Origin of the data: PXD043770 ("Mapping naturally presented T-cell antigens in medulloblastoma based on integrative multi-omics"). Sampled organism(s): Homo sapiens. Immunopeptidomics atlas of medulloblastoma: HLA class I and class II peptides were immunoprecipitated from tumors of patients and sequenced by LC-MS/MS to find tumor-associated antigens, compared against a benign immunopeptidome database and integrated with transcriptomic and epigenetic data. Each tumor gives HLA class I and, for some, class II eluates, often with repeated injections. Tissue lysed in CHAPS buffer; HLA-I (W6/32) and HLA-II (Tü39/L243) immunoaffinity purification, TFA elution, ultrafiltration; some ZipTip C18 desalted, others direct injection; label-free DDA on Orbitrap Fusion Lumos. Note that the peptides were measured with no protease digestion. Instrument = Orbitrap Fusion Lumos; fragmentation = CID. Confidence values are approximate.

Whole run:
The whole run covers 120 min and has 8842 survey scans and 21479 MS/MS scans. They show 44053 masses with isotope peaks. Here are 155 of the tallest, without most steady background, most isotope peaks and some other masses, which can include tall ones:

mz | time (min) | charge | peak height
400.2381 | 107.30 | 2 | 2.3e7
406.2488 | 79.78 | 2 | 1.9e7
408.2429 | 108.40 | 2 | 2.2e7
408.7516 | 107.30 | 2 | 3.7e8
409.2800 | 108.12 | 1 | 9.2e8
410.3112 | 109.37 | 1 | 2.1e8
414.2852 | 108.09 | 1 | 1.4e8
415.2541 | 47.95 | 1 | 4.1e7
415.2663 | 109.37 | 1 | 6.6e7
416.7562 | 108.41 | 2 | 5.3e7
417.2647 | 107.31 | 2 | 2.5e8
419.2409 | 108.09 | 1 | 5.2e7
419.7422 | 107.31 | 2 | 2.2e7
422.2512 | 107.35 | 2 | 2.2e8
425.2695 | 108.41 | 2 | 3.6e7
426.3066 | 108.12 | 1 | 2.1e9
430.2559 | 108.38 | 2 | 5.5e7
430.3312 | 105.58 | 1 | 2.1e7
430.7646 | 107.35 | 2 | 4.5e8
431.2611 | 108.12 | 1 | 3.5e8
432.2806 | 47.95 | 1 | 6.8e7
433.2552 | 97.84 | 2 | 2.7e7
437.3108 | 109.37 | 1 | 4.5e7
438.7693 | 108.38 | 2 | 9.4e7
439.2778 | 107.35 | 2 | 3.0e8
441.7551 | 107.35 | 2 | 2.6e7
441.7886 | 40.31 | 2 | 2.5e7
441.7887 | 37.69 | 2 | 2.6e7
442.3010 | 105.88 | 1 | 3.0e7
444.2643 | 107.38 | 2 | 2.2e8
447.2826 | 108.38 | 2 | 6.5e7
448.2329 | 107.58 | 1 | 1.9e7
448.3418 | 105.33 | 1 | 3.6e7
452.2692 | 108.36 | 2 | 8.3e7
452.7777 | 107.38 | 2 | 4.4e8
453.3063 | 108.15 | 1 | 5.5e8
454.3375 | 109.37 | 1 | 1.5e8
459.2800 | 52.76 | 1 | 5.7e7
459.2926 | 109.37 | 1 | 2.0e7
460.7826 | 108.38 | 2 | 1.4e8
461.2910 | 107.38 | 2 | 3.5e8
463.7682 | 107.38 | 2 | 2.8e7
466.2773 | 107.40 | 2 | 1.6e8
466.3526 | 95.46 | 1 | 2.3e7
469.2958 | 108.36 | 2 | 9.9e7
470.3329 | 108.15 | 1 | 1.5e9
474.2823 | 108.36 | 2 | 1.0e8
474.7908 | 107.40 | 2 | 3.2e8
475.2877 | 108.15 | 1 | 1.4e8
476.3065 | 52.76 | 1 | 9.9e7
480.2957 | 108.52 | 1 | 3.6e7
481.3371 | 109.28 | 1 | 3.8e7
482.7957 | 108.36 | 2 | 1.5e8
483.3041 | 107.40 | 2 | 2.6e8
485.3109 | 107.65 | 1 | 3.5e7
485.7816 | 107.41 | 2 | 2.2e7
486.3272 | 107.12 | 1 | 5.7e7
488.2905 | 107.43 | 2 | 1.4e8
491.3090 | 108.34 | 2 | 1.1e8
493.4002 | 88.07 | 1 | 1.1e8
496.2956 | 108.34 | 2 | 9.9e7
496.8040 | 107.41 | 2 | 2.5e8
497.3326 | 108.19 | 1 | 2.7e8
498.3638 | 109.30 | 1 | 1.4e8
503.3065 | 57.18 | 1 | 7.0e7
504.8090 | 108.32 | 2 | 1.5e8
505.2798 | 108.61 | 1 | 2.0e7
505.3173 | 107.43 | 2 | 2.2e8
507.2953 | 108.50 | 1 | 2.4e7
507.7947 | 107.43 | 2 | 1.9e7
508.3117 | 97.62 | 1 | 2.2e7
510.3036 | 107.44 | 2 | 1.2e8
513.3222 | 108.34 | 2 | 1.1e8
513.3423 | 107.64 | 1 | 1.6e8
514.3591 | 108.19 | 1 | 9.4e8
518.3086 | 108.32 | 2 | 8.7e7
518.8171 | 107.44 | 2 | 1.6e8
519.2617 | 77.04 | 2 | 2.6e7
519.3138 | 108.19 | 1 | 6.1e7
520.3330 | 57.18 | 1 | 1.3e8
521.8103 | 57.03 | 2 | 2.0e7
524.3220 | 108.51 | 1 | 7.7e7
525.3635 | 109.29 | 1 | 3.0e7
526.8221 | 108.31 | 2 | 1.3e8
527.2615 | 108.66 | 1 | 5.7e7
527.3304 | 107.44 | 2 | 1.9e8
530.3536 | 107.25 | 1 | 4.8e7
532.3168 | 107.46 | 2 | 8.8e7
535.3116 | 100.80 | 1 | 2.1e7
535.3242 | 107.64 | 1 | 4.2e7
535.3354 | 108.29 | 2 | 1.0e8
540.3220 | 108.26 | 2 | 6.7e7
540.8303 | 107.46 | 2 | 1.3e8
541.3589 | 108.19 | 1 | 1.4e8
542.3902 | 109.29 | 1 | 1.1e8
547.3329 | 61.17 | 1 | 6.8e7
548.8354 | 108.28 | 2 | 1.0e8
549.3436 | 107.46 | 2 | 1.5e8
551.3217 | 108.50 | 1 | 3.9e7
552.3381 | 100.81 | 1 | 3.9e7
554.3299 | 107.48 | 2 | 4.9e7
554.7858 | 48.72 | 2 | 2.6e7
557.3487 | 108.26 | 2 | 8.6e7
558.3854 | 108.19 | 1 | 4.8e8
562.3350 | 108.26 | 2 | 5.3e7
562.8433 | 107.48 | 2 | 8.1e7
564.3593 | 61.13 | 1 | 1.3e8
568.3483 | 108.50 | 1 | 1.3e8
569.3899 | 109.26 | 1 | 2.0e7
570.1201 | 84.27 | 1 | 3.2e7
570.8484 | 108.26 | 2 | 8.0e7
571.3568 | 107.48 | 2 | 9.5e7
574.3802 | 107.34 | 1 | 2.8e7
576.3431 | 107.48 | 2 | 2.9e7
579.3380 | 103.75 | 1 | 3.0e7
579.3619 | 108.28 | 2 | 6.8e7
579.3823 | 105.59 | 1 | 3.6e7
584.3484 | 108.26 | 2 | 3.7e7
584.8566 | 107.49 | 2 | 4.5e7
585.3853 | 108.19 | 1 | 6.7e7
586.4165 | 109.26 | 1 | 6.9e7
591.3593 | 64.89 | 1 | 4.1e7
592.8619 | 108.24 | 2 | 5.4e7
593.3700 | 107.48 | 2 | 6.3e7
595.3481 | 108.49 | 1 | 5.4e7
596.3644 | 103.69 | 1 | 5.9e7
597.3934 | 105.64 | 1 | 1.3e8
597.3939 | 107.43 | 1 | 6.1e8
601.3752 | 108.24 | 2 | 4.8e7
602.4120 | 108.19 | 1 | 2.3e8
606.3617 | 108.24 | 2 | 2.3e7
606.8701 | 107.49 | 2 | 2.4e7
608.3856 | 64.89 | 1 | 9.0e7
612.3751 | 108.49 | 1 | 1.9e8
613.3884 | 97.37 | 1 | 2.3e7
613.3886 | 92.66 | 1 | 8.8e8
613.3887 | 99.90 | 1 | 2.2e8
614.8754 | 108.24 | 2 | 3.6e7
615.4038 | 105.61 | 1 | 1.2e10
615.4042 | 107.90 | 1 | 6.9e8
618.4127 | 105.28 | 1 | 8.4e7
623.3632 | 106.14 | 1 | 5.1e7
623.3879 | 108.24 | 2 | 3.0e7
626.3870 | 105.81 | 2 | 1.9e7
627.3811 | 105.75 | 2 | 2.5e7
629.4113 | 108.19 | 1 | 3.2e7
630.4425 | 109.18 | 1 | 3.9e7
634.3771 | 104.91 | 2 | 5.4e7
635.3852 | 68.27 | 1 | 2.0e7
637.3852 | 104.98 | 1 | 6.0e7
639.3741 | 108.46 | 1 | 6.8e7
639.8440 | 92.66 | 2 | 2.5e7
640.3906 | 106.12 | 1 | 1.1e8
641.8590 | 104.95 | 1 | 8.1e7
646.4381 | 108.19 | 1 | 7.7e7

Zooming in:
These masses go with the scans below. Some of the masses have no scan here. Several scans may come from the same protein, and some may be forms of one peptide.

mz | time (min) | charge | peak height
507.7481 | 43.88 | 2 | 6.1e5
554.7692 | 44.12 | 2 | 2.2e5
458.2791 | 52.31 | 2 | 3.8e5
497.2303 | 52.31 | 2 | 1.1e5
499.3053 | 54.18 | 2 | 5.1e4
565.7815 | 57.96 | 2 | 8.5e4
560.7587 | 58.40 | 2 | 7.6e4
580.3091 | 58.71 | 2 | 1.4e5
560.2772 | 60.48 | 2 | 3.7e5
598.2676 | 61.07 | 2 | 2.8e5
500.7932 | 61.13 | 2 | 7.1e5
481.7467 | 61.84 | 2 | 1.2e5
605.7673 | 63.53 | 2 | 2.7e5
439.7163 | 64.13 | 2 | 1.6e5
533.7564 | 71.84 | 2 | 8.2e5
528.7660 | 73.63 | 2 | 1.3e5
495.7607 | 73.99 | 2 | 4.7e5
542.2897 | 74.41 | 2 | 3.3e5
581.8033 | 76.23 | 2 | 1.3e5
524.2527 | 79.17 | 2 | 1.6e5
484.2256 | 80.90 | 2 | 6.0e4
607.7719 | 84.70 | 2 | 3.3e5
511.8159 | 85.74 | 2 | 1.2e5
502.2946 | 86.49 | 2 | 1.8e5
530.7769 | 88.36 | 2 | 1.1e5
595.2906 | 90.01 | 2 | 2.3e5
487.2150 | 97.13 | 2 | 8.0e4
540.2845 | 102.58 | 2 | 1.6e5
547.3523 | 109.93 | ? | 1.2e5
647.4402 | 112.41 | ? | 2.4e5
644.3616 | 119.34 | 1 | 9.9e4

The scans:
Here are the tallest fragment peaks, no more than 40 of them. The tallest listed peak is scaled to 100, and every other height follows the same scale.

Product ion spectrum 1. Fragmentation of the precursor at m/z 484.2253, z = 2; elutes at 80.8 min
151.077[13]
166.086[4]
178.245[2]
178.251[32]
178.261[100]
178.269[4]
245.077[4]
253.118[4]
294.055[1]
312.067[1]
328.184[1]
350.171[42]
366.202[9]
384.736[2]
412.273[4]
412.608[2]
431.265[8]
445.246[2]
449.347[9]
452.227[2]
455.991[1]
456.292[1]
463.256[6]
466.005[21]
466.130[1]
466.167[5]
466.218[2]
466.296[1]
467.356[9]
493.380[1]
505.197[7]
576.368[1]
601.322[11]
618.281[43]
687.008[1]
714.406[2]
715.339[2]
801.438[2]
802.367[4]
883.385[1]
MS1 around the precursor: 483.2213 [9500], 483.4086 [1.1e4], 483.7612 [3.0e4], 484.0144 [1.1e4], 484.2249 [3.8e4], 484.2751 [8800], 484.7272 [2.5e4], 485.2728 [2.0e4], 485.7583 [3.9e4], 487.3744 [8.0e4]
Matched peaks: b5 618.281, y3 350.171, b4 505.197, y4 463.256, y2 253.118, b2 245.077, y1 166.086, b7 802.367, p-CH4SO²⁺ 452.227, b6 715.339, y4-H2O 445.246
Likeliest peptide: DEIM[Oxidation]LPSF
Assignment confidence: confident, 99%
Protein: Lymphocyte antigen 75 (LY75, O60449)

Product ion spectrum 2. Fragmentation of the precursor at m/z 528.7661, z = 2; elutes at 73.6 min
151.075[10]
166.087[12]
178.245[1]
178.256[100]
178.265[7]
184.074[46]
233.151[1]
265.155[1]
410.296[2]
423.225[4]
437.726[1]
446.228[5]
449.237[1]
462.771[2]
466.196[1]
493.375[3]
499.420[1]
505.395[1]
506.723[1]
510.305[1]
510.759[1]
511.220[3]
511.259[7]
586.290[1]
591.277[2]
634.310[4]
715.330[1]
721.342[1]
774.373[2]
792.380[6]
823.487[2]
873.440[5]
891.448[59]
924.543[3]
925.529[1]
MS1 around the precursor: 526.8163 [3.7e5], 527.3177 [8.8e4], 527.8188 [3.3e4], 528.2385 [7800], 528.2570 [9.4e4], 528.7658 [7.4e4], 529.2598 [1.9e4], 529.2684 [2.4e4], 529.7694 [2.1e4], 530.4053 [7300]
Matched peaks: b8 891.448, y1 166.087, b7 792.380, b8-H2O 873.440, y4 423.225, b5 634.310, b7-H2O 774.373, y2 265.155, y5 586.290, b6 721.342, y6 715.330
Likeliest peptide: EVIEYSAVF
Assignment confidence: confident, 99%
Protein: SWI/SNF-related matrix-associated actin-dependent regulator of chromatin subfamily A member 5 (SMARCA5, O60264)

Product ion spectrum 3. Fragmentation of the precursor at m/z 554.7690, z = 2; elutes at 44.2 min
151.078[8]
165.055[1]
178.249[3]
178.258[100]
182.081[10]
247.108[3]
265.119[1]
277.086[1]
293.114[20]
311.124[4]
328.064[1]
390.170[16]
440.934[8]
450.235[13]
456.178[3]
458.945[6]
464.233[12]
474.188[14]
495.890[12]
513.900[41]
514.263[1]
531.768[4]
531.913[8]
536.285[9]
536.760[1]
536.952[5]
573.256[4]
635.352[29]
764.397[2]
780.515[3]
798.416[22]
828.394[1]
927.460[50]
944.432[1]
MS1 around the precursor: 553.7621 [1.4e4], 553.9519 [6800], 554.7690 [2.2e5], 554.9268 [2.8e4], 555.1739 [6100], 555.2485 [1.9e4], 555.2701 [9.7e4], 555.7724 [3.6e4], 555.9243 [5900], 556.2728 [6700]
Matched peaks: b8 927.460, b6 635.352, b7 798.416, y2-H2O 293.114, y3 474.188, b8²⁺ 464.233, y1 182.081, b5 536.285, y2 311.124, y4 573.256, y3-H2O 456.178
Likeliest peptide: LEHGVVYEY
Assignment confidence: confident, 99%
Protein: Phosphatidylinositol 3,4,5-trisphosphate-dependent Rac exchanger 1 protein (PREX1, Q8TCU6)

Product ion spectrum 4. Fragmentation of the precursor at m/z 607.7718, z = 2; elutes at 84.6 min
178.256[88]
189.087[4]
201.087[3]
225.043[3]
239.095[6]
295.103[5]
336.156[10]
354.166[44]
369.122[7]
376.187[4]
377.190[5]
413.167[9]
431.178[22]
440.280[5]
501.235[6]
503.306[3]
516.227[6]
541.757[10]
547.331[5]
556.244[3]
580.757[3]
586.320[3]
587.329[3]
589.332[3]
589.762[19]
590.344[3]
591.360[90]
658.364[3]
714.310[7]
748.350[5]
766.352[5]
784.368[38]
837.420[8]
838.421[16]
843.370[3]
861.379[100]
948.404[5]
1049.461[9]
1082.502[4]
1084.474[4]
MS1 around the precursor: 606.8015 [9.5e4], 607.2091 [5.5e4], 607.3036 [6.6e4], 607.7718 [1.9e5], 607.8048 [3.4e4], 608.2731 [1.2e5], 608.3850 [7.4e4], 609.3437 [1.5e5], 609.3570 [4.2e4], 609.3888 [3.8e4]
Matched peaks: b7 861.379, y3 354.166, y6 784.368, b4 431.178, y3-H2O 336.156, b4-H2O 413.167, b9 1049.461, b6 714.310, y4 501.235, y6-H2O 766.352, b8 948.404, int. ST 189.087, b7-H2O 843.370, int. AE 201.087
Likeliest peptide: ETAEPWFSTF
Assignment confidence: confident, 99%
Protein: TBC1 domain family member 5 (TBC1D5, Q92609)
Further peaks fit a co-eluting peptide: EVFPLAM[Oxidation]NYL (2+, m/z 606.80): b3 376.187, y4 556.244, b5 586.320, y7 837.420

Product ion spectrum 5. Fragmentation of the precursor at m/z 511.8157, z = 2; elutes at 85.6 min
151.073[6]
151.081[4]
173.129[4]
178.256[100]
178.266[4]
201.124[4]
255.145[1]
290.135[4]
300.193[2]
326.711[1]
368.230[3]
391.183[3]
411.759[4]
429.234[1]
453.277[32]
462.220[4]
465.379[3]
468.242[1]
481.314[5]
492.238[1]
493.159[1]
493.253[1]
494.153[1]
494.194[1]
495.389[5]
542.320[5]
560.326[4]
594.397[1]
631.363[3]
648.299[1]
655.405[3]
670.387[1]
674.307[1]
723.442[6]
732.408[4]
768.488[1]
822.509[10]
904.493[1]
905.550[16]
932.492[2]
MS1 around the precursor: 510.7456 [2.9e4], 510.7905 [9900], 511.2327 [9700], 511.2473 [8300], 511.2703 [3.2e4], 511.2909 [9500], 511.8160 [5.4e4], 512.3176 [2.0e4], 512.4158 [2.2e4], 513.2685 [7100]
Matched peaks: b8²⁺ 453.277, b8 905.550, y7 822.509, y6 723.442, b5 542.320, y4 481.314, y7²⁺ 411.759, a2 173.129, b2 201.124, b6 655.405, y3 368.230, b3 300.193, b7 768.488, b4 429.234, y5 594.397, y2 255.145
Likeliest peptide: SLVEIILHV
Assignment confidence: confident, 99%
Protein: 26S proteasome non-ATPase regulatory subunit 13 (PSMD13, Q9UNM6)
Further peaks fit a co-eluting peptide: FLLWATAEA (2+, m/z 511.27): y3 290.135, y4 391.183, y5 462.220, b4 560.326, b5 631.363, y6 648.299, b6 732.408, b8 932.492

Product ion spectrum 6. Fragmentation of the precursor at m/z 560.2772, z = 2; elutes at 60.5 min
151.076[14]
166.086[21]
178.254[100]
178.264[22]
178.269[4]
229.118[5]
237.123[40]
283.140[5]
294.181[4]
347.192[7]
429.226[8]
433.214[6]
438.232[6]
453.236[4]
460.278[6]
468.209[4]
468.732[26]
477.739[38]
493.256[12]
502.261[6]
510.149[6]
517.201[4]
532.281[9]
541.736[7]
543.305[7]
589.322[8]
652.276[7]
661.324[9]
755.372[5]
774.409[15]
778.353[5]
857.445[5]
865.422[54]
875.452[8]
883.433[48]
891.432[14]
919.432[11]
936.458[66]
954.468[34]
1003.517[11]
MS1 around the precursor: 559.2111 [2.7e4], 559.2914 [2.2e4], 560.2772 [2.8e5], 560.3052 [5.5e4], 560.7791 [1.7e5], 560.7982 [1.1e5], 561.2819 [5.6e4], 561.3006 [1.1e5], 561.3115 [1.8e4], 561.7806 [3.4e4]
Matched peaks: b8-H2O 936.458, b7-H2O 865.422, b7 883.433, y2 237.123, b8²⁺ 477.739, b8 954.468, b8-H2O²⁺ 468.732, y1 166.086, y7 891.432, b7-H2O²⁺ 433.214, b2 229.118, y6 778.353, b6 755.372, b4-H2O 453.236
Likeliest peptide: EVLEHFQAF
Assignment confidence: confident, 99%
Protein: Phosphatidylinositol 3,4,5-trisphosphate-dependent Rac exchanger 1 protein (PREX1, Q8TCU6)

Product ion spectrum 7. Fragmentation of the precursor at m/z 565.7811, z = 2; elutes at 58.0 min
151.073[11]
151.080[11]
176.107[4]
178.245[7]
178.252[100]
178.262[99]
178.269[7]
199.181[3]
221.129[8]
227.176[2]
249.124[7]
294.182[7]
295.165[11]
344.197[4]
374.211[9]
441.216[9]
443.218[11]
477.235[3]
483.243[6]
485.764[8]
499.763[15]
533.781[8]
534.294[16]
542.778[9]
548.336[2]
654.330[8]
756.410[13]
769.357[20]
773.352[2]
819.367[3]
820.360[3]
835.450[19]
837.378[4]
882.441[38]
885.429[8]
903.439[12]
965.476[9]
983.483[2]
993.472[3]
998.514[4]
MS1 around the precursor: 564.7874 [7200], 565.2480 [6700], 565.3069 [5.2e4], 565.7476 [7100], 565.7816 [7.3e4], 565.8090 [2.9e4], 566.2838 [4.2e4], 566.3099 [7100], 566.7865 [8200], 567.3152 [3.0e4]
Matched peaks: y7 882.441, y6 769.357, y3 441.216, b8 965.476, p-CH4SO²⁺ 533.781, a2 221.129, y5 654.330, b2 249.124, y2 294.182, b8²⁺ 483.243, b7 837.378, b3-H2O 344.197, b4 477.235, b7-NH3 820.360, b7-H2O 819.367, y8 983.483
Likeliest peptide: FTIDNVM[Oxidation]KF
Assignment confidence: confident, 99%
Protein: Centrosomal protein of 104 kDa (CEP104, O60308)

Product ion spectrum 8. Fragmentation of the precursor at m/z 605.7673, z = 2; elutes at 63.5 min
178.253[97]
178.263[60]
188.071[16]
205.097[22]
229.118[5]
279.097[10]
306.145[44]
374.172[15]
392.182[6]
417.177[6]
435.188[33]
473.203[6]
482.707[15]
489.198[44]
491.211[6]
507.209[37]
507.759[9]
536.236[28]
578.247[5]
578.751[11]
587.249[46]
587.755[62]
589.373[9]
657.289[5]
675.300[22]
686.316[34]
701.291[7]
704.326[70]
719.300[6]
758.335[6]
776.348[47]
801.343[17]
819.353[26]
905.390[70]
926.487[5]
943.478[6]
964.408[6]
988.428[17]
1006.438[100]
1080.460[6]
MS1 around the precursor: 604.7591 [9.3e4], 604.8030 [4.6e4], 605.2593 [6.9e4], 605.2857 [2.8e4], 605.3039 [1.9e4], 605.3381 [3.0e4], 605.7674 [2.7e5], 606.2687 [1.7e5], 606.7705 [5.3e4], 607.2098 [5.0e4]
Matched peaks: b9 1006.438, b8 905.390, y6 704.326, b7 776.348, y2 306.145, b4-H2O 489.198, b4 507.209, y6-H2O 686.316, y3 435.188, y4 536.236, y7 819.353, y1 205.097, b6 675.300, y7-H2O 801.343, b9-H2O 988.428, b3-H2O 374.172, int. YD 279.097, b7-H2O 758.335, b3 392.182, y8-H2O 964.408, y3-H2O 417.177, b6-H2O 657.289, b2 229.118
Likeliest peptide: EVYDPATETW
Assignment confidence: confident, 99%
Protein: Kelch-like protein 7 (KLHL7, Q8IXQ5)

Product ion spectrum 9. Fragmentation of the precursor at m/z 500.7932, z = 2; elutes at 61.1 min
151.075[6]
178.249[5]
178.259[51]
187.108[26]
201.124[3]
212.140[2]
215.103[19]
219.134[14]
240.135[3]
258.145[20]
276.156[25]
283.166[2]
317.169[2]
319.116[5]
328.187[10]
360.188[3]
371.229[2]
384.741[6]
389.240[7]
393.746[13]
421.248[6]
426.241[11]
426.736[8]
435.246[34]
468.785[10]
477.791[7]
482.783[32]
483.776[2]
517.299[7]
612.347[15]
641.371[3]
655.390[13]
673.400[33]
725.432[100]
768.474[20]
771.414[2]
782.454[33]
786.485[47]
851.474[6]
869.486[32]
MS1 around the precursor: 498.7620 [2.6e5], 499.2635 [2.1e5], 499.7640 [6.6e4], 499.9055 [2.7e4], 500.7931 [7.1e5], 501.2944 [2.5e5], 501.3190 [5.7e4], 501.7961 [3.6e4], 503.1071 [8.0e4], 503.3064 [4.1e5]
Matched peaks: no ion series assigned
Likeliest peptide: unknown

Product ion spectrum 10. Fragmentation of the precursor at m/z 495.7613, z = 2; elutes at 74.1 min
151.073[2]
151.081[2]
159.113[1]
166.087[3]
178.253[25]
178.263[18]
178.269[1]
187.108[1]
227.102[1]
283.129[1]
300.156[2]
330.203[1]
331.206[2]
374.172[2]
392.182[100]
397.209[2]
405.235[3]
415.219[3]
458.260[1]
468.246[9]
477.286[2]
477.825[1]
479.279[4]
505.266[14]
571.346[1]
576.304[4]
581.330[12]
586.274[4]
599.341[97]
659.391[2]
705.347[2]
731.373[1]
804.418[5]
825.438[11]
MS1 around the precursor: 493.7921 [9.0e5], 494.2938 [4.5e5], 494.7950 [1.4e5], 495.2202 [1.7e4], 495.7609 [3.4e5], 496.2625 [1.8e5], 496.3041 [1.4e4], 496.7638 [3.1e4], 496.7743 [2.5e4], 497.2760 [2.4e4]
Matched peaks: y3 392.182, b6 599.341, y4 505.266, b6-H2O 581.330, b8 825.438, b5-H2O 468.246, y7 804.418, y5 576.304, y1 166.087, b4 415.219, y6 705.347, b4-H2O 397.209, y3-H2O 374.172, int. VEA 300.156, b2 187.108, a2 159.113, a6 571.346, int. PE 227.102
Likeliest peptide: SVVEAIPEF
Assignment confidence: confident, 99%
Protein: Rho family-interacting cell polarization regulator 2 (RIPOR2, Q9Y4F9)

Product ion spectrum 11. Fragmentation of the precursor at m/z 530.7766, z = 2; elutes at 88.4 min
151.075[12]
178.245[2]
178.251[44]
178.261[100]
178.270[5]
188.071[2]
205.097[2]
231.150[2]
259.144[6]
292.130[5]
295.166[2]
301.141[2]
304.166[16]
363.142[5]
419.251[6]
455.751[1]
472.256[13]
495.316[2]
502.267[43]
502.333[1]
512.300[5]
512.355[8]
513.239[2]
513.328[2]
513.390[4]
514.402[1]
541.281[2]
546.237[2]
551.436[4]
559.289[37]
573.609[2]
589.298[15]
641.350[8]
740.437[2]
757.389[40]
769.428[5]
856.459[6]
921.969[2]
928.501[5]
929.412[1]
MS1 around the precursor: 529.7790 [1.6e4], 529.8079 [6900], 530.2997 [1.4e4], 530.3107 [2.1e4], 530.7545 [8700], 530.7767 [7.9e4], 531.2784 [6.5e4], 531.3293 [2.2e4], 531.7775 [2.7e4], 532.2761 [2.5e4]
Matched peaks: y4 502.267, y7 757.389, b6 559.289, b3 304.166, y5 589.298, b5 472.256, b9 856.459, b8 769.428, y2 292.130, y1 205.097, b6-H2O 541.281
Likeliest peptide: GVFPASPLSW
Assignment confidence: confident, 99%
Protein: Palmitoyl thioesterase CPT1C (CPT1C, Q8TCG5)

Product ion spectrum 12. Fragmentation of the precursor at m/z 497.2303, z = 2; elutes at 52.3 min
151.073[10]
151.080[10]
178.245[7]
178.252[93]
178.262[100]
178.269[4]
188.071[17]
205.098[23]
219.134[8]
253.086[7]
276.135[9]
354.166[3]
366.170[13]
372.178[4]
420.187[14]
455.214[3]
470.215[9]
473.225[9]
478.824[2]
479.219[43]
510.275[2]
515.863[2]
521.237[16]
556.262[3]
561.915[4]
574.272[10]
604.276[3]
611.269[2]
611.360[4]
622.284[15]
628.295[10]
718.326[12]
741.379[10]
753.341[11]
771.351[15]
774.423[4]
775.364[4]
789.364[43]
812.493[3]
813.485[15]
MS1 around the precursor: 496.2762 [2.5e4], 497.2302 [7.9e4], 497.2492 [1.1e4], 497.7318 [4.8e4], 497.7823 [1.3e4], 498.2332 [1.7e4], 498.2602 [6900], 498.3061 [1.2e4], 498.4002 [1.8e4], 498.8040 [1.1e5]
Matched peaks: b8 789.364, y1 205.098, y5 521.237, y6 622.284, b8-H2O 771.351, y4 420.187, b7 718.326, b5 574.272, y2 276.135, b4 473.225, b3 372.178, b4-H2O 455.214, b3-H2O 354.166, y6-H2O 604.276, b5-H2O 556.262
Likeliest peptide: EEITTGSAW
Assignment confidence: confident, 99%
Protein: Astrocytic phosphoprotein PEA-15 (PEA15, Q15121)

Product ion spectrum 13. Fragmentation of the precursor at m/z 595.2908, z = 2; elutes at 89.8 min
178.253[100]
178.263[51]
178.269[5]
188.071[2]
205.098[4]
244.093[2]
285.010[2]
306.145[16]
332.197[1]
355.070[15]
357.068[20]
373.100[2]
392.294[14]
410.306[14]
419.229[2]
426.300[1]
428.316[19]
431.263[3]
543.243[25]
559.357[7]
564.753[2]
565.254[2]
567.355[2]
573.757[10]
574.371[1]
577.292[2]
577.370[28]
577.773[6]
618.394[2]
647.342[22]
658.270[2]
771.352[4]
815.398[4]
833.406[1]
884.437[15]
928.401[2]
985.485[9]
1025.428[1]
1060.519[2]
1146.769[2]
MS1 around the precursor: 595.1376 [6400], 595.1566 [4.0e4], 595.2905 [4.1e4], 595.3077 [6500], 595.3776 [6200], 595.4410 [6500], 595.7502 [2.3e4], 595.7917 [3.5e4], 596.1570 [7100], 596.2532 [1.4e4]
Matched peaks: b5 543.243, y5 647.342, y2 306.145, b8 884.437, b9 985.485, y7-H2O 815.398, b7 771.352, y1 205.098, b2 244.093, y3 419.229, b6 658.270, y7 833.406
Likeliest peptide: DQIGEDLLTW
Assignment confidence: confident, 99%
Protein: Rho guanine nucleotide exchange factor 12 (ARHGEF12, Q9NZN5)

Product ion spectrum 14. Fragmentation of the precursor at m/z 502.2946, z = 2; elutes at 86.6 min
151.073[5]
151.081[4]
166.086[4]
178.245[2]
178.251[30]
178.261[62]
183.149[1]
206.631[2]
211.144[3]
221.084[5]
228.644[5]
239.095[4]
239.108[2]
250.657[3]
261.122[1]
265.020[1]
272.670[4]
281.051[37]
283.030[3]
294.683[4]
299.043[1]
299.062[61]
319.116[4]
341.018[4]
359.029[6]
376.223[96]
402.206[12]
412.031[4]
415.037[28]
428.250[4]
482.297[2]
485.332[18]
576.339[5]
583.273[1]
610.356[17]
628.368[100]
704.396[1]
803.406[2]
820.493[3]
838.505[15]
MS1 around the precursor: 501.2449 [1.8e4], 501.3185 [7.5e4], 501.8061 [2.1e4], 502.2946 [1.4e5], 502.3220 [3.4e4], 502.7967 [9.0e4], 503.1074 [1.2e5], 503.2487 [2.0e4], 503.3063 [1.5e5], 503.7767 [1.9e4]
Matched peaks: b6 628.368, y3 376.223, b6-H2O 610.356, b8 838.505, y5 576.339, b4 428.250, y1 166.086, b8-H2O 820.493, int. IP 211.144, int. IP-CO 183.149, y6 704.396
Likeliest peptide: SVIQSIPIF
Assignment confidence: fairly confident, 85%
Other possibilities: VAKESIPLF [doubtful, 10%]
Protein: Very-long-chain (3R)-3-hydroxyacyl-CoA dehydratase 3 (HACD3, Q9P035)

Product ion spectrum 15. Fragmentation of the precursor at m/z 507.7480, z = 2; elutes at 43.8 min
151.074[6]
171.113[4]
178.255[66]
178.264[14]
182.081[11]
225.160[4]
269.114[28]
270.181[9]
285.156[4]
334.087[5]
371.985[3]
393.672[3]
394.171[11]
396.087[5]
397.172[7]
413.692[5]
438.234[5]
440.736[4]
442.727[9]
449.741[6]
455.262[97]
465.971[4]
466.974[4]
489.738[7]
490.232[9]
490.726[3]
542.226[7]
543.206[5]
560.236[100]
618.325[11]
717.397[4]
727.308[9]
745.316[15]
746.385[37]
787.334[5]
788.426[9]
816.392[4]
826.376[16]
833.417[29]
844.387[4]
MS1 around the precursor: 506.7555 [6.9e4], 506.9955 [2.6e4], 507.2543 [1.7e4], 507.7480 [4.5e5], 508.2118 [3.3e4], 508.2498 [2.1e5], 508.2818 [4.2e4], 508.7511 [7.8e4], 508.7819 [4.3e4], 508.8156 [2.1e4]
Matched peaks: y4 560.236, b5 455.262, b7 746.385, b8 833.417, y2 269.114, y7-H2O 826.376, y6 745.316, y1 182.081, b6 618.325, y6-H2O 727.308, b3 270.181, y4-H2O 542.226, y3 397.172, b5-NH3 438.234, y4-NH3 543.206, y7 844.387, b2 171.113, int. VGQ 285.156, b8-NH3 816.392
Likeliest peptide: AVVGQYQSY
Assignment confidence: confident, 99%
Protein: GDH/6PGL endoplasmic bifunctional protein (H6PD, O95479)

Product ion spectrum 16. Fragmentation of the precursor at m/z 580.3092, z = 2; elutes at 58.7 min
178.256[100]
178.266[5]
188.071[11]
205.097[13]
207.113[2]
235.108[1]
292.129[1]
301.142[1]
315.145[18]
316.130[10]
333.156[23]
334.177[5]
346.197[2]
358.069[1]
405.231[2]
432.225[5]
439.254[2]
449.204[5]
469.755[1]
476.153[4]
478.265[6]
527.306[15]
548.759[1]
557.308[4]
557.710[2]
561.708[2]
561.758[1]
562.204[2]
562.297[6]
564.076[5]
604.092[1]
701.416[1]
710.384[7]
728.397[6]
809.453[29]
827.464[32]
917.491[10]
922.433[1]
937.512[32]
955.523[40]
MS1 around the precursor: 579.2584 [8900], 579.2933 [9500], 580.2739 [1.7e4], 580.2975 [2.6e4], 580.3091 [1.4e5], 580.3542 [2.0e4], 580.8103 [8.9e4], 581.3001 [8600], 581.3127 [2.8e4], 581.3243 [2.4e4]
Matched peaks: b8 955.523, b8-H2O 937.512, b7 827.464, b7-H2O 809.453, y2 333.156, y2-H2O 315.145, y1 205.097, y7 917.491, y2-NH3 316.130, b6-H2O 710.384, b8²⁺ 478.265, b6 728.397, y3 432.225, b7-H2O²⁺ 405.231, b8-NH3²⁺ 469.755, y5 701.416
Likeliest peptide: EISERIVQW
Assignment confidence: confident, 99%
Protein: Lysine-specific demethylase 3A (KDM3A, Q9Y4C1)

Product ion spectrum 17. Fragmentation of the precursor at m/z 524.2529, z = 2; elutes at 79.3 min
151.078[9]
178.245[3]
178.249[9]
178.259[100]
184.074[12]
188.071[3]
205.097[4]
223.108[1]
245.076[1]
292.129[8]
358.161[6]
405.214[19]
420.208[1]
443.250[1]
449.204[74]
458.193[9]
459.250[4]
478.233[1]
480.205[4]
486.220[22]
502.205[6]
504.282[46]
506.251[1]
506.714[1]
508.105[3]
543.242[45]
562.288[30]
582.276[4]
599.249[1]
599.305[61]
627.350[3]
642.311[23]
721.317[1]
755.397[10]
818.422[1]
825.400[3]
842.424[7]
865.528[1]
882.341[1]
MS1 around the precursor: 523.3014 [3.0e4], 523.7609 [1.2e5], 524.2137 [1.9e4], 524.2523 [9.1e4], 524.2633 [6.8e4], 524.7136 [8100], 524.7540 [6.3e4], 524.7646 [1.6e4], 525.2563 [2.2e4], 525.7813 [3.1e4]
Matched peaks: y4 449.204, b5 599.305, y5 562.288, b4 486.220, b3 358.161, b5-NH3 582.276, b7 825.400, y2 223.108, b2 245.076
Likeliest peptide: DELQLPEGF
Assignment confidence: confident, 99%
Protein: E3 ubiquitin-protein ligase UBR2 (UBR2, Q8IWV8)
Further peaks fit a co-eluting peptide: DQVAEVLSW (2+, m/z 523.76): y1 205.097, y2 292.129, y3 405.214, y4 504.282, b5 543.242, b6 642.311, b7 755.397, b8 842.424

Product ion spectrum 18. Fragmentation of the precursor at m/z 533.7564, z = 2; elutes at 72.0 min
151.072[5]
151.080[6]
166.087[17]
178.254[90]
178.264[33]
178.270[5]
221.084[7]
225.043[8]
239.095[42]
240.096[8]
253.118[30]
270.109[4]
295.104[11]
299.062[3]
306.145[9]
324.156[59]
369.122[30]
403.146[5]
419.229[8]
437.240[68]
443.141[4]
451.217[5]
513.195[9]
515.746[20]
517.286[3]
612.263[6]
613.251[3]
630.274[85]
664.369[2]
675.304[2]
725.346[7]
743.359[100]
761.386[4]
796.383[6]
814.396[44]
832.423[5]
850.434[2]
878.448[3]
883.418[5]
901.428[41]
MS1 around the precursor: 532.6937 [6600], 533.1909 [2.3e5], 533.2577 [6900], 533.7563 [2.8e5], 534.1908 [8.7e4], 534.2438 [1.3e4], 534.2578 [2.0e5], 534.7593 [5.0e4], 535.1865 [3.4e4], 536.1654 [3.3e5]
Matched peaks: b7 743.359, b6 630.274, y4 437.240, y3 324.156, b8 814.396, b9 901.428, y2 253.118, y1 166.087, b5-H2O 513.195, y3-H2O 306.145, y4-H2O 419.229, b7-H2O 725.346, b6-H2O 612.263, b8-H2O 796.383, b4 403.146, y8-H2O 832.423, b9-H2O 883.418, y7-H2O 761.386, b3-H2O 270.109, b6-NH3 613.251, y8 850.434, y6 664.369
Likeliest peptide: DTADQVIASF
Assignment confidence: confident, 99%
Protein: Alpha-actinin-4 (ACTN4, O43707)

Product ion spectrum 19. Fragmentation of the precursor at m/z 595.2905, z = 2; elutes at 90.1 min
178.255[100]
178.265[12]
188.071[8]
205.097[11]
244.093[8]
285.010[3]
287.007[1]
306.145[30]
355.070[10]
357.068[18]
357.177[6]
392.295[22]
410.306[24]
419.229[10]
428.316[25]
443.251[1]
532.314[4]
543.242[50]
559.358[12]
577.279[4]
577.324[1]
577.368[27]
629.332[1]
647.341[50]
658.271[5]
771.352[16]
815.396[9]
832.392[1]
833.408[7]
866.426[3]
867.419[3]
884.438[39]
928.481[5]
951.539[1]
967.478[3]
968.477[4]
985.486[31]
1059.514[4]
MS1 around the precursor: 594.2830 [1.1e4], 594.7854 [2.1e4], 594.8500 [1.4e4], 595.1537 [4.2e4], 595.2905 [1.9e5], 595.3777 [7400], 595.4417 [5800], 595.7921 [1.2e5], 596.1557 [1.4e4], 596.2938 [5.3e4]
Same precursor as scan 13 and at about the same time. Shared peaks include scan 13's b7, b8, b9, y1, y2, y3, y5 and y7.
Matched peaks: b5 543.242, y5 647.341, b8 884.438, b9 985.486, y2 306.145, b7 771.352, y1 205.097, y3 419.229, y7-H2O 815.396, b2 244.093, y7 833.408, b3 357.177, y8-H2O 928.481, b6 658.271, y4 532.314, b9-H2O M+1 968.477, b8-H2O 866.426, b9-H2O 967.478, b8-NH3 867.419, int. DLLT 443.251, y5-H2O 629.332
Likeliest peptide: DQIGEDLLTW
Assignment confidence: confident, 99%
Protein: Rho guanine nucleotide exchange factor 12 (ARHGEF12, Q9NZN5)

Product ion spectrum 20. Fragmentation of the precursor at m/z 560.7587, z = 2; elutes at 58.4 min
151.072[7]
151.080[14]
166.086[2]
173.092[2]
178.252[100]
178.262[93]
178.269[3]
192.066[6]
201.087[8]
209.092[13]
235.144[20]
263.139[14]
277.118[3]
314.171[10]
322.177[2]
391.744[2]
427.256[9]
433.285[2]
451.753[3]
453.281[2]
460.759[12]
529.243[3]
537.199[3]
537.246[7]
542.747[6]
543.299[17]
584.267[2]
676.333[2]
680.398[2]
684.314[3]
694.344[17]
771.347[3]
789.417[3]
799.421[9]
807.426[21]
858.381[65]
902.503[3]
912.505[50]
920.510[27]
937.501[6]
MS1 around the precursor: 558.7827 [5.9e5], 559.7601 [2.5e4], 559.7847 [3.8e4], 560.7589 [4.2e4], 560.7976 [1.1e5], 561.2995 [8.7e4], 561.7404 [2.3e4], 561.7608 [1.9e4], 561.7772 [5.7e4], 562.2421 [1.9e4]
Matched peaks: y7 858.381, a2 235.144, b2 263.139, y4 537.246, y5 684.314, y6 771.347, a3 322.177, y1 166.086, b5 584.267
Likeliest peptide: YVSSFYHAF
Assignment confidence: confident, 99%
Protein: Alpha-actinin-4 (ACTN4, O43707) (or a close relative)

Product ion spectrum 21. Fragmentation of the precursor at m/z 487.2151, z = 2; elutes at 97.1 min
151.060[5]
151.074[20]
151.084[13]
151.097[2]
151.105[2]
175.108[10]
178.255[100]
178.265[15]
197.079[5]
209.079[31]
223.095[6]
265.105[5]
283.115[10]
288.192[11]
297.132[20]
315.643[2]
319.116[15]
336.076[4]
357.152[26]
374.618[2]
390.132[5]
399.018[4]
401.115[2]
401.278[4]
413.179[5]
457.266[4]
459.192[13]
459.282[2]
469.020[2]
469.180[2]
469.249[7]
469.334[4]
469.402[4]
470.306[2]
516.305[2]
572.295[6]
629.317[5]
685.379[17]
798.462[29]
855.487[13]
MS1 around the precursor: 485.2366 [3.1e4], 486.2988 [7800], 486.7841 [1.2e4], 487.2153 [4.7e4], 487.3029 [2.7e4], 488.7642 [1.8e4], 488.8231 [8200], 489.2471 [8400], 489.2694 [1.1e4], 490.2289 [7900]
Matched peaks: no ion series assigned
Likeliest peptide: no confident match
Some peaks fit a peptide that may have been co-isolated: TLIEDILGV (2+, m/z 486.78): y2 175.108, y3 288.192, y4 401.278, b4 457.266, y5 516.305, b5 572.295, b6 685.379, b7 798.462, b8 855.487

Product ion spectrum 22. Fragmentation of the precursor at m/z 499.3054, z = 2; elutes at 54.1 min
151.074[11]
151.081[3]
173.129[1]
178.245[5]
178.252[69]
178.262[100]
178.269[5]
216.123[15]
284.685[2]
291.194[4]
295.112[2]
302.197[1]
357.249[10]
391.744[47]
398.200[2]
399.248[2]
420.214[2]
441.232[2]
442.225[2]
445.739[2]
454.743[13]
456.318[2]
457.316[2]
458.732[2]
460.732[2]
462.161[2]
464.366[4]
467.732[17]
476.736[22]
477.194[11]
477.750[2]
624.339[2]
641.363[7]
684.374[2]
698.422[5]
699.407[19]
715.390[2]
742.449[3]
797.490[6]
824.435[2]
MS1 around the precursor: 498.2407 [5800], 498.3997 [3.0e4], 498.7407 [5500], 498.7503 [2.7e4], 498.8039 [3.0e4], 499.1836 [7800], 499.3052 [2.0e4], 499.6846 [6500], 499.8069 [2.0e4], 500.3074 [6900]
Matched peaks: y3 357.249, b6 641.363, y7 797.490, y6 698.422, y4 456.318, y7²⁺ 399.248, b6-NH3 624.339, a2 173.129
Likeliest peptide: SLVNQVPKI
Assignment confidence: leaning, 70%
Other possibilities: none of these [doubtful, 30%]
Protein: Eukaryotic translation initiation factor 3 subunit F (EIF3F, O00303), if the peptide is right

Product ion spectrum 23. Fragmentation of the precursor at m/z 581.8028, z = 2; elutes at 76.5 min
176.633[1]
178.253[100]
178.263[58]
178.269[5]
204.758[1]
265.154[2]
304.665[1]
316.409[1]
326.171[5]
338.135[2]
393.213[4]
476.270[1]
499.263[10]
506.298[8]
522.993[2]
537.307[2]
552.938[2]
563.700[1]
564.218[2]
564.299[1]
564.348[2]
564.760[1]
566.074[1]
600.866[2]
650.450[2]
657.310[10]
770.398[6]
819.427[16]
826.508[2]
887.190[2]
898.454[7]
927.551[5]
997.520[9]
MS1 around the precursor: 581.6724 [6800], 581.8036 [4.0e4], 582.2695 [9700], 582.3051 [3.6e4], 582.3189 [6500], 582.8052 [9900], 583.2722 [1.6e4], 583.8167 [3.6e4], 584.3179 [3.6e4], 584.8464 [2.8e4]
Matched peaks: y7 819.427, b6 657.310, b9 997.520, y4 506.298, b8 898.454, b7 770.398, b3-H2O 326.171, y3 393.213, y2 265.154
Likeliest peptide: ETIPSEIQVF
Assignment confidence: confident, 99%
Protein: 2'-5'-oligoadenylate synthase-like protein (OASL, Q15646)

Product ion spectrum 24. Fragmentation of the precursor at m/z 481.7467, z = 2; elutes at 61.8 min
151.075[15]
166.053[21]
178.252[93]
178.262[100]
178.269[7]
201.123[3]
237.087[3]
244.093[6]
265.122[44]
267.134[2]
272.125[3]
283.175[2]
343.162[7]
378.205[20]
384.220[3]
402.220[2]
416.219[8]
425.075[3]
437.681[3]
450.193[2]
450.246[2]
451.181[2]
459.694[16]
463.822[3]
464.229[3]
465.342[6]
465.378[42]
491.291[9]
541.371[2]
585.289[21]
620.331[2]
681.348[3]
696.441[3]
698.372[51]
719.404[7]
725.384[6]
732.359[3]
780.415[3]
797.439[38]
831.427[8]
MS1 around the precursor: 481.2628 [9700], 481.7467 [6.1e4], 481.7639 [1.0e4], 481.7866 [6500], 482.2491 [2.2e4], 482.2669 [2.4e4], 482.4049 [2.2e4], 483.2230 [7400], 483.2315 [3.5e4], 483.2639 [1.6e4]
Matched peaks: b6 698.372, y2 265.122, b7 797.439, b5 585.289, y1 166.053, y3 378.205, y4 491.291, b3 343.162, y6 719.404, b2 244.093, b7-NH3 780.415, b6-NH3 681.348, y2-CH4SO 201.123, y5 620.331
Likeliest peptide: NEVELLVM[Oxidation]
Assignment confidence: confident, 98%
Protein: 26S proteasome non-ATPase regulatory subunit 13 (PSMD13, Q9UNM6)

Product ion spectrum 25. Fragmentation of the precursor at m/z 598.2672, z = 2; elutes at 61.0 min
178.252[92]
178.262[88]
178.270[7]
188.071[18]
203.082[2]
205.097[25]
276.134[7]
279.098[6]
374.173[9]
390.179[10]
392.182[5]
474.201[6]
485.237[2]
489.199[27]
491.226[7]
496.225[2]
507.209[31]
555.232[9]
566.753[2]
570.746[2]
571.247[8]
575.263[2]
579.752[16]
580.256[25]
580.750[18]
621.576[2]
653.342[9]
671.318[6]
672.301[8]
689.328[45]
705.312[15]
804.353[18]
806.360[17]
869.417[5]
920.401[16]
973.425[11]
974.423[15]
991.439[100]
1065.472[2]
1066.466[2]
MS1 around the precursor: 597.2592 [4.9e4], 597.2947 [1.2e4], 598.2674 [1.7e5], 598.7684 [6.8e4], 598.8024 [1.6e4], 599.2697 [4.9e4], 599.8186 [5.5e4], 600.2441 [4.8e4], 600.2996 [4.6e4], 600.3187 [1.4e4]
Matched peaks: b9 991.439, y6 689.328, b4 507.209, b4-H2O 489.199, y1 205.097, y7 804.353, b7 806.360, b8 920.401, b6 705.312, b9-H2O 973.425, y3 390.179, b3-H2O 374.173, y6-NH3 672.301, y4 491.226, y2 276.134, y4-NH3 474.201, int. YD 279.098, y6-H2O 671.318, b3 392.182, int. PTTNA 485.237
Likeliest peptide: EVYDPTTNAW
Assignment confidence: confident, 99%
Protein: Kelch-like protein 2 (KLHL2, O95198)

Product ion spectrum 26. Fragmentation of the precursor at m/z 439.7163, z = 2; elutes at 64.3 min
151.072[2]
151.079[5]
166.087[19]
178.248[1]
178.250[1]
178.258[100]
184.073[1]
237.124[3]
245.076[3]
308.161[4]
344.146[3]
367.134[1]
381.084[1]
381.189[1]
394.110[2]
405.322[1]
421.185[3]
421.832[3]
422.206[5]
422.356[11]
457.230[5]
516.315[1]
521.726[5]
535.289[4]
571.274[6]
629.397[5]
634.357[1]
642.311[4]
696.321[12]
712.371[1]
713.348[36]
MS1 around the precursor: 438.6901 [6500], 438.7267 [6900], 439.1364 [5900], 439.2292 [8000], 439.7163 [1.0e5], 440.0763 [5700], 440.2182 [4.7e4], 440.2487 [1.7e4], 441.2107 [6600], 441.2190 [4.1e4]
Matched peaks: b7 713.348, y1 166.087, b7-NH3 696.321, b5 571.274, y4 422.206, b4 457.230, b6 642.311, y3 308.161, y5 535.289, b3 344.146, b2 245.076, y2 237.124, y6 634.357
Likeliest peptide: DEVLNAAF
Assignment confidence: confident, 99%
Protein: Lon protease homolog 2, peroxisomal (LONP2, Q86WA8)

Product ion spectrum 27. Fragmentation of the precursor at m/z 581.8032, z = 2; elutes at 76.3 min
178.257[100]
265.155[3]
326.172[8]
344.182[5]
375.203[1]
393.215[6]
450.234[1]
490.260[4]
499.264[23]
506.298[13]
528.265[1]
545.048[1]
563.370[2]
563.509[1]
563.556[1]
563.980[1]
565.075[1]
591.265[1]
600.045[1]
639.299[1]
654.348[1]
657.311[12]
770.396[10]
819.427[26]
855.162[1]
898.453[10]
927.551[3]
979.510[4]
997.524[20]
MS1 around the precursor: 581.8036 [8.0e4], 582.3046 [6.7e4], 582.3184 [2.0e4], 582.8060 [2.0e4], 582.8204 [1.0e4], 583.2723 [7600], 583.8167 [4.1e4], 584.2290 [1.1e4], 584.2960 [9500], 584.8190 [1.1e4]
Same precursor as scan 23 and at about the same time. Recurring here: scan 23's b6, b7, b8, b9, y2, y3, y4 and y7.
Matched peaks: y7 819.427, b9 997.524, y4 506.298, b6 657.311, b7 770.396, b8 898.453, b3-H2O 326.172, y3 393.215, b3 344.182, b9-H2O 979.510, y2 265.155, y3-H2O 375.203, b5 528.265, int. PSEIQV 654.348, b6-H2O 639.299
Likeliest peptide: ETIPSEIQVF
Assignment confidence: confident, 99%
Protein: 2'-5'-oligoadenylate synthase-like protein (OASL, Q15646)

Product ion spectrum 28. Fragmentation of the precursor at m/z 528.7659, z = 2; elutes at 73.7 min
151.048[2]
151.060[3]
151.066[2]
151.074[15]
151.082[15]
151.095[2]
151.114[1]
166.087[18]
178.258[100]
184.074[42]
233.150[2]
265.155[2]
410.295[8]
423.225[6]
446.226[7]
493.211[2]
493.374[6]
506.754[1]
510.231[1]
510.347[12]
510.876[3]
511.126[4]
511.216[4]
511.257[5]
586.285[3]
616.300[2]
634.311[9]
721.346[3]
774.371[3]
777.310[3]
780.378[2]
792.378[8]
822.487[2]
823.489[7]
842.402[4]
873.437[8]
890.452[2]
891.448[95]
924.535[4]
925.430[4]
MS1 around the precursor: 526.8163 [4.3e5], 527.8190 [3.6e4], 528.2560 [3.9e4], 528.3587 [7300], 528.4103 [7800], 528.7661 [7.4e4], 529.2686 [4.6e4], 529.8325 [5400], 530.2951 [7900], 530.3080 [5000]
The same precursor as scan 2 and at about the same time. Recurring here: that scan's b5, b6, b7, b8, y1, y2, y4 and y5.
Matched peaks: b8 891.448, y1 166.087, b5 634.311, b8-H2O 873.437, b7 792.378, y4 423.225, b6 721.346, y5 586.285, b7-H2O 774.371, b5-H2O 616.300, y2 265.155
Likeliest peptide: EVIEYSAVF
Assignment confidence: confident, 99%
Protein: SWI/SNF-related matrix-associated actin-dependent regulator of chromatin subfamily A member 5 (SMARCA5, O60264)

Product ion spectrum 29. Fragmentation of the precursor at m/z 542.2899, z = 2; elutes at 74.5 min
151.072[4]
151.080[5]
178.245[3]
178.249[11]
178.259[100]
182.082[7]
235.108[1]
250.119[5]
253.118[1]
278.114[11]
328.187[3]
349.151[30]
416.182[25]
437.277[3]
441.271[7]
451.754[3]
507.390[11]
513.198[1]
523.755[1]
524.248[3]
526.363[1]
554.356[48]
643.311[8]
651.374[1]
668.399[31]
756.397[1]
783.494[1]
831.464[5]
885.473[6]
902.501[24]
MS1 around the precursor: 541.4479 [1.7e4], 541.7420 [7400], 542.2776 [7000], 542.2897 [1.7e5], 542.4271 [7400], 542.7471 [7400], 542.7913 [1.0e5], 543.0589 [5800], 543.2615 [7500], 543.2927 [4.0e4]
Matched peaks: b5 554.356, b6 668.399, int. NYA 349.151, y3 416.182, b8 902.501, int. NY 278.114, y5 643.311, y1 182.082, b4 441.271, b8-NH3 885.473, b7 831.464, int. NY-CO 250.119, b3 328.187, y6 756.397, y2 253.118, y4-NH3 513.198, y2-H2O 235.108, b6-NH3 651.374, a5 526.363
Likeliest peptide: VEVLLNYAY
Assignment confidence: confident, 99%
Protein: Influenza virus NS1A-binding protein (IVNS1ABP, Q9Y6Y0)

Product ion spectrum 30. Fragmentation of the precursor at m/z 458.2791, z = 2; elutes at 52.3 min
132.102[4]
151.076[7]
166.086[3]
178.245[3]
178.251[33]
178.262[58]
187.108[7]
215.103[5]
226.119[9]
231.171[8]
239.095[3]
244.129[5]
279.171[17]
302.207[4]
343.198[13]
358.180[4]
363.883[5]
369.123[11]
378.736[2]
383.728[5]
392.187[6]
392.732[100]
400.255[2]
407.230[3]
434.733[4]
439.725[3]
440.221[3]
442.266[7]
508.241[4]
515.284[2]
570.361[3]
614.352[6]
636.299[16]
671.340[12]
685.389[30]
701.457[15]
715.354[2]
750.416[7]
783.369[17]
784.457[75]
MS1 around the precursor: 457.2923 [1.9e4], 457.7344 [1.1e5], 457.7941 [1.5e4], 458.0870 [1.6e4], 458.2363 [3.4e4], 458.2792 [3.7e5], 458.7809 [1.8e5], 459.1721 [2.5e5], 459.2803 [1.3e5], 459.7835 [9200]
Matched peaks: b8²⁺ 392.732, b8 784.457, b7 685.389, y7 701.457, b3 343.198, y2 231.171, a2 187.108, b6 614.352, b8-H2O²⁺ 383.728, b2 215.103, y1 132.102, y3 302.207, b5 515.284, int. VKAT 400.255
Likeliest peptide: DVKATVAVL
Assignment confidence: confident, 99%
Protein: COMM domain-containing protein 4 (COMMD4, Q9H0A8)

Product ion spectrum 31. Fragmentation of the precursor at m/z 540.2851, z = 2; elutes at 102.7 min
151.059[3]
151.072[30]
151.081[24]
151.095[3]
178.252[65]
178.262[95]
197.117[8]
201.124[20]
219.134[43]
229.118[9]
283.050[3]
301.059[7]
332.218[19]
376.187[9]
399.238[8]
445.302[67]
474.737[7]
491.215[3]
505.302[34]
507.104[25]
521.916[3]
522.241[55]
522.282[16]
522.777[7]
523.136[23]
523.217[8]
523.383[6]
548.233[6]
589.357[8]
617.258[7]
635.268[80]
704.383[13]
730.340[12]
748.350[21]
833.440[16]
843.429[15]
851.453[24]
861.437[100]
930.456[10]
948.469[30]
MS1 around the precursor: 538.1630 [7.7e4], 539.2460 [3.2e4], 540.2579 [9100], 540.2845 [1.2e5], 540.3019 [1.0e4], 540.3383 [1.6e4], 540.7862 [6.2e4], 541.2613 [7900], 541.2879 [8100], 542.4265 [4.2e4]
Matched peaks: b8 861.437, b6 635.268, y4 445.302, y2 219.134, b9 948.469, y8 851.453, b7 748.350, a2 201.124, y3 332.218, y8-H2O 833.440, b8-H2O 843.429, y7 704.383, b7-H2O 730.340, b9-H2O 930.456, b2 229.118, b3 376.187, y6 589.357, b6-H2O 617.258, b5 548.233, b4 491.215
Likeliest peptide: DIFDGSILSL
Assignment confidence: confident, 99%
Protein: Ubiquitin carboxyl-terminal hydrolase 20 (USP20, Q9Y2K6)

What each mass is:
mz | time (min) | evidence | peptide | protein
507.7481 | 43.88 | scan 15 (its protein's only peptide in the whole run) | AVVGQYQSY | H6PD (rests on one peptide)
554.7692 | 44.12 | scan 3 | LEHGVVYEY | PREX1
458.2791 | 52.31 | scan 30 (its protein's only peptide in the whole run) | DVKATVAVL | COMMD4 (rests on one peptide)
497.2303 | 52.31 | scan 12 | EEITTGSAW | PEA15
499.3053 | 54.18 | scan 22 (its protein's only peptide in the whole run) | SLVNQVPKI (uncertain) | EIF3F, if the peptide is right (rests on one peptide)
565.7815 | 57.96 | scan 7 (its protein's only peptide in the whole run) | FTIDNVM[Oxidation]KF | CEP104 (rests on one peptide)
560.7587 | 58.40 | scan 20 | YVSSFYHAF | ACTN4 (or a close relative)
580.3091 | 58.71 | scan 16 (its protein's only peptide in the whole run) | EISERIVQW | KDM3A (rests on one peptide)
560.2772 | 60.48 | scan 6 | EVLEHFQAF | PREX1
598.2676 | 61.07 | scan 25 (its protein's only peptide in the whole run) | EVYDPTTNAW | KLHL2 (rests on one peptide)
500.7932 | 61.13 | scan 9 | unassigned | -
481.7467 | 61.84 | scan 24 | NEVELLVM[Oxidation] | PSMD13
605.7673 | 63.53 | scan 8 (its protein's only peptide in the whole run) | EVYDPATETW | KLHL7 (rests on one peptide)
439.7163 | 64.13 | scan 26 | DEVLNAAF | LONP2
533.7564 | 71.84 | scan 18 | DTADQVIASF | ACTN4
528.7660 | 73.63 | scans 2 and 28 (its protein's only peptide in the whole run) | EVIEYSAVF | SMARCA5 (rests on one peptide)
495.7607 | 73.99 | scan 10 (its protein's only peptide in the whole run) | SVVEAIPEF | RIPOR2 (rests on one peptide)
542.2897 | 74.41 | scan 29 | VEVLLNYAY | IVNS1ABP
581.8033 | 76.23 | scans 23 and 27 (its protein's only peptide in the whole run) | ETIPSEIQVF | OASL (rests on one peptide)
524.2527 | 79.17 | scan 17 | DELQLPEGF | UBR2
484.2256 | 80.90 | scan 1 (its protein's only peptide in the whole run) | DEIM[Oxidation]LPSF | LY75 (rests on one peptide)
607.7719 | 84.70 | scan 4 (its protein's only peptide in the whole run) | ETAEPWFSTF | TBC1D5 (rests on one peptide)
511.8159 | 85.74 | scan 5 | SLVEIILHV | PSMD13
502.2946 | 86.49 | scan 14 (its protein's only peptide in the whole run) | SVIQSIPIF | HACD3 (rests on one peptide)
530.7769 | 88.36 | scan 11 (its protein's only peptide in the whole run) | GVFPASPLSW | CPT1C (rests on one peptide)
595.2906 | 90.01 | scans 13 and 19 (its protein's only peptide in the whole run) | DQIGEDLLTW | ARHGEF12 (rests on one peptide)
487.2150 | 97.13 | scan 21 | unassigned | -
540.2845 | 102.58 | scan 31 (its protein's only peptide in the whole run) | DIFDGSILSL | USP20 (rests on one peptide)
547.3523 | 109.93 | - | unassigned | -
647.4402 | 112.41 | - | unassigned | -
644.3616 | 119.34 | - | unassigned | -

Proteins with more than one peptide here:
- Scans 3 and 6: 2 peptides of Phosphatidylinositol 3,4,5-trisphosphate-dependent Rac exchanger 1 protein (PREX1, Q8TCU6). These scans cover residues 766-774 and 851-859 of its 1659 residues.
- Scans 5 and 24: 2 peptides of 26S proteasome non-ATPase regulatory subunit 13 (PSMD13, Q9UNM6). These scans cover residues 75-83 and 305-312 of its 376 residues.
- Scans 18 and 20: 2 peptides of Alpha-actinin-4 (ACTN4, O43707). These scans cover residues 260-268 and 843-852 of its 911 residues. 1 of the peptides could also come from a close relative.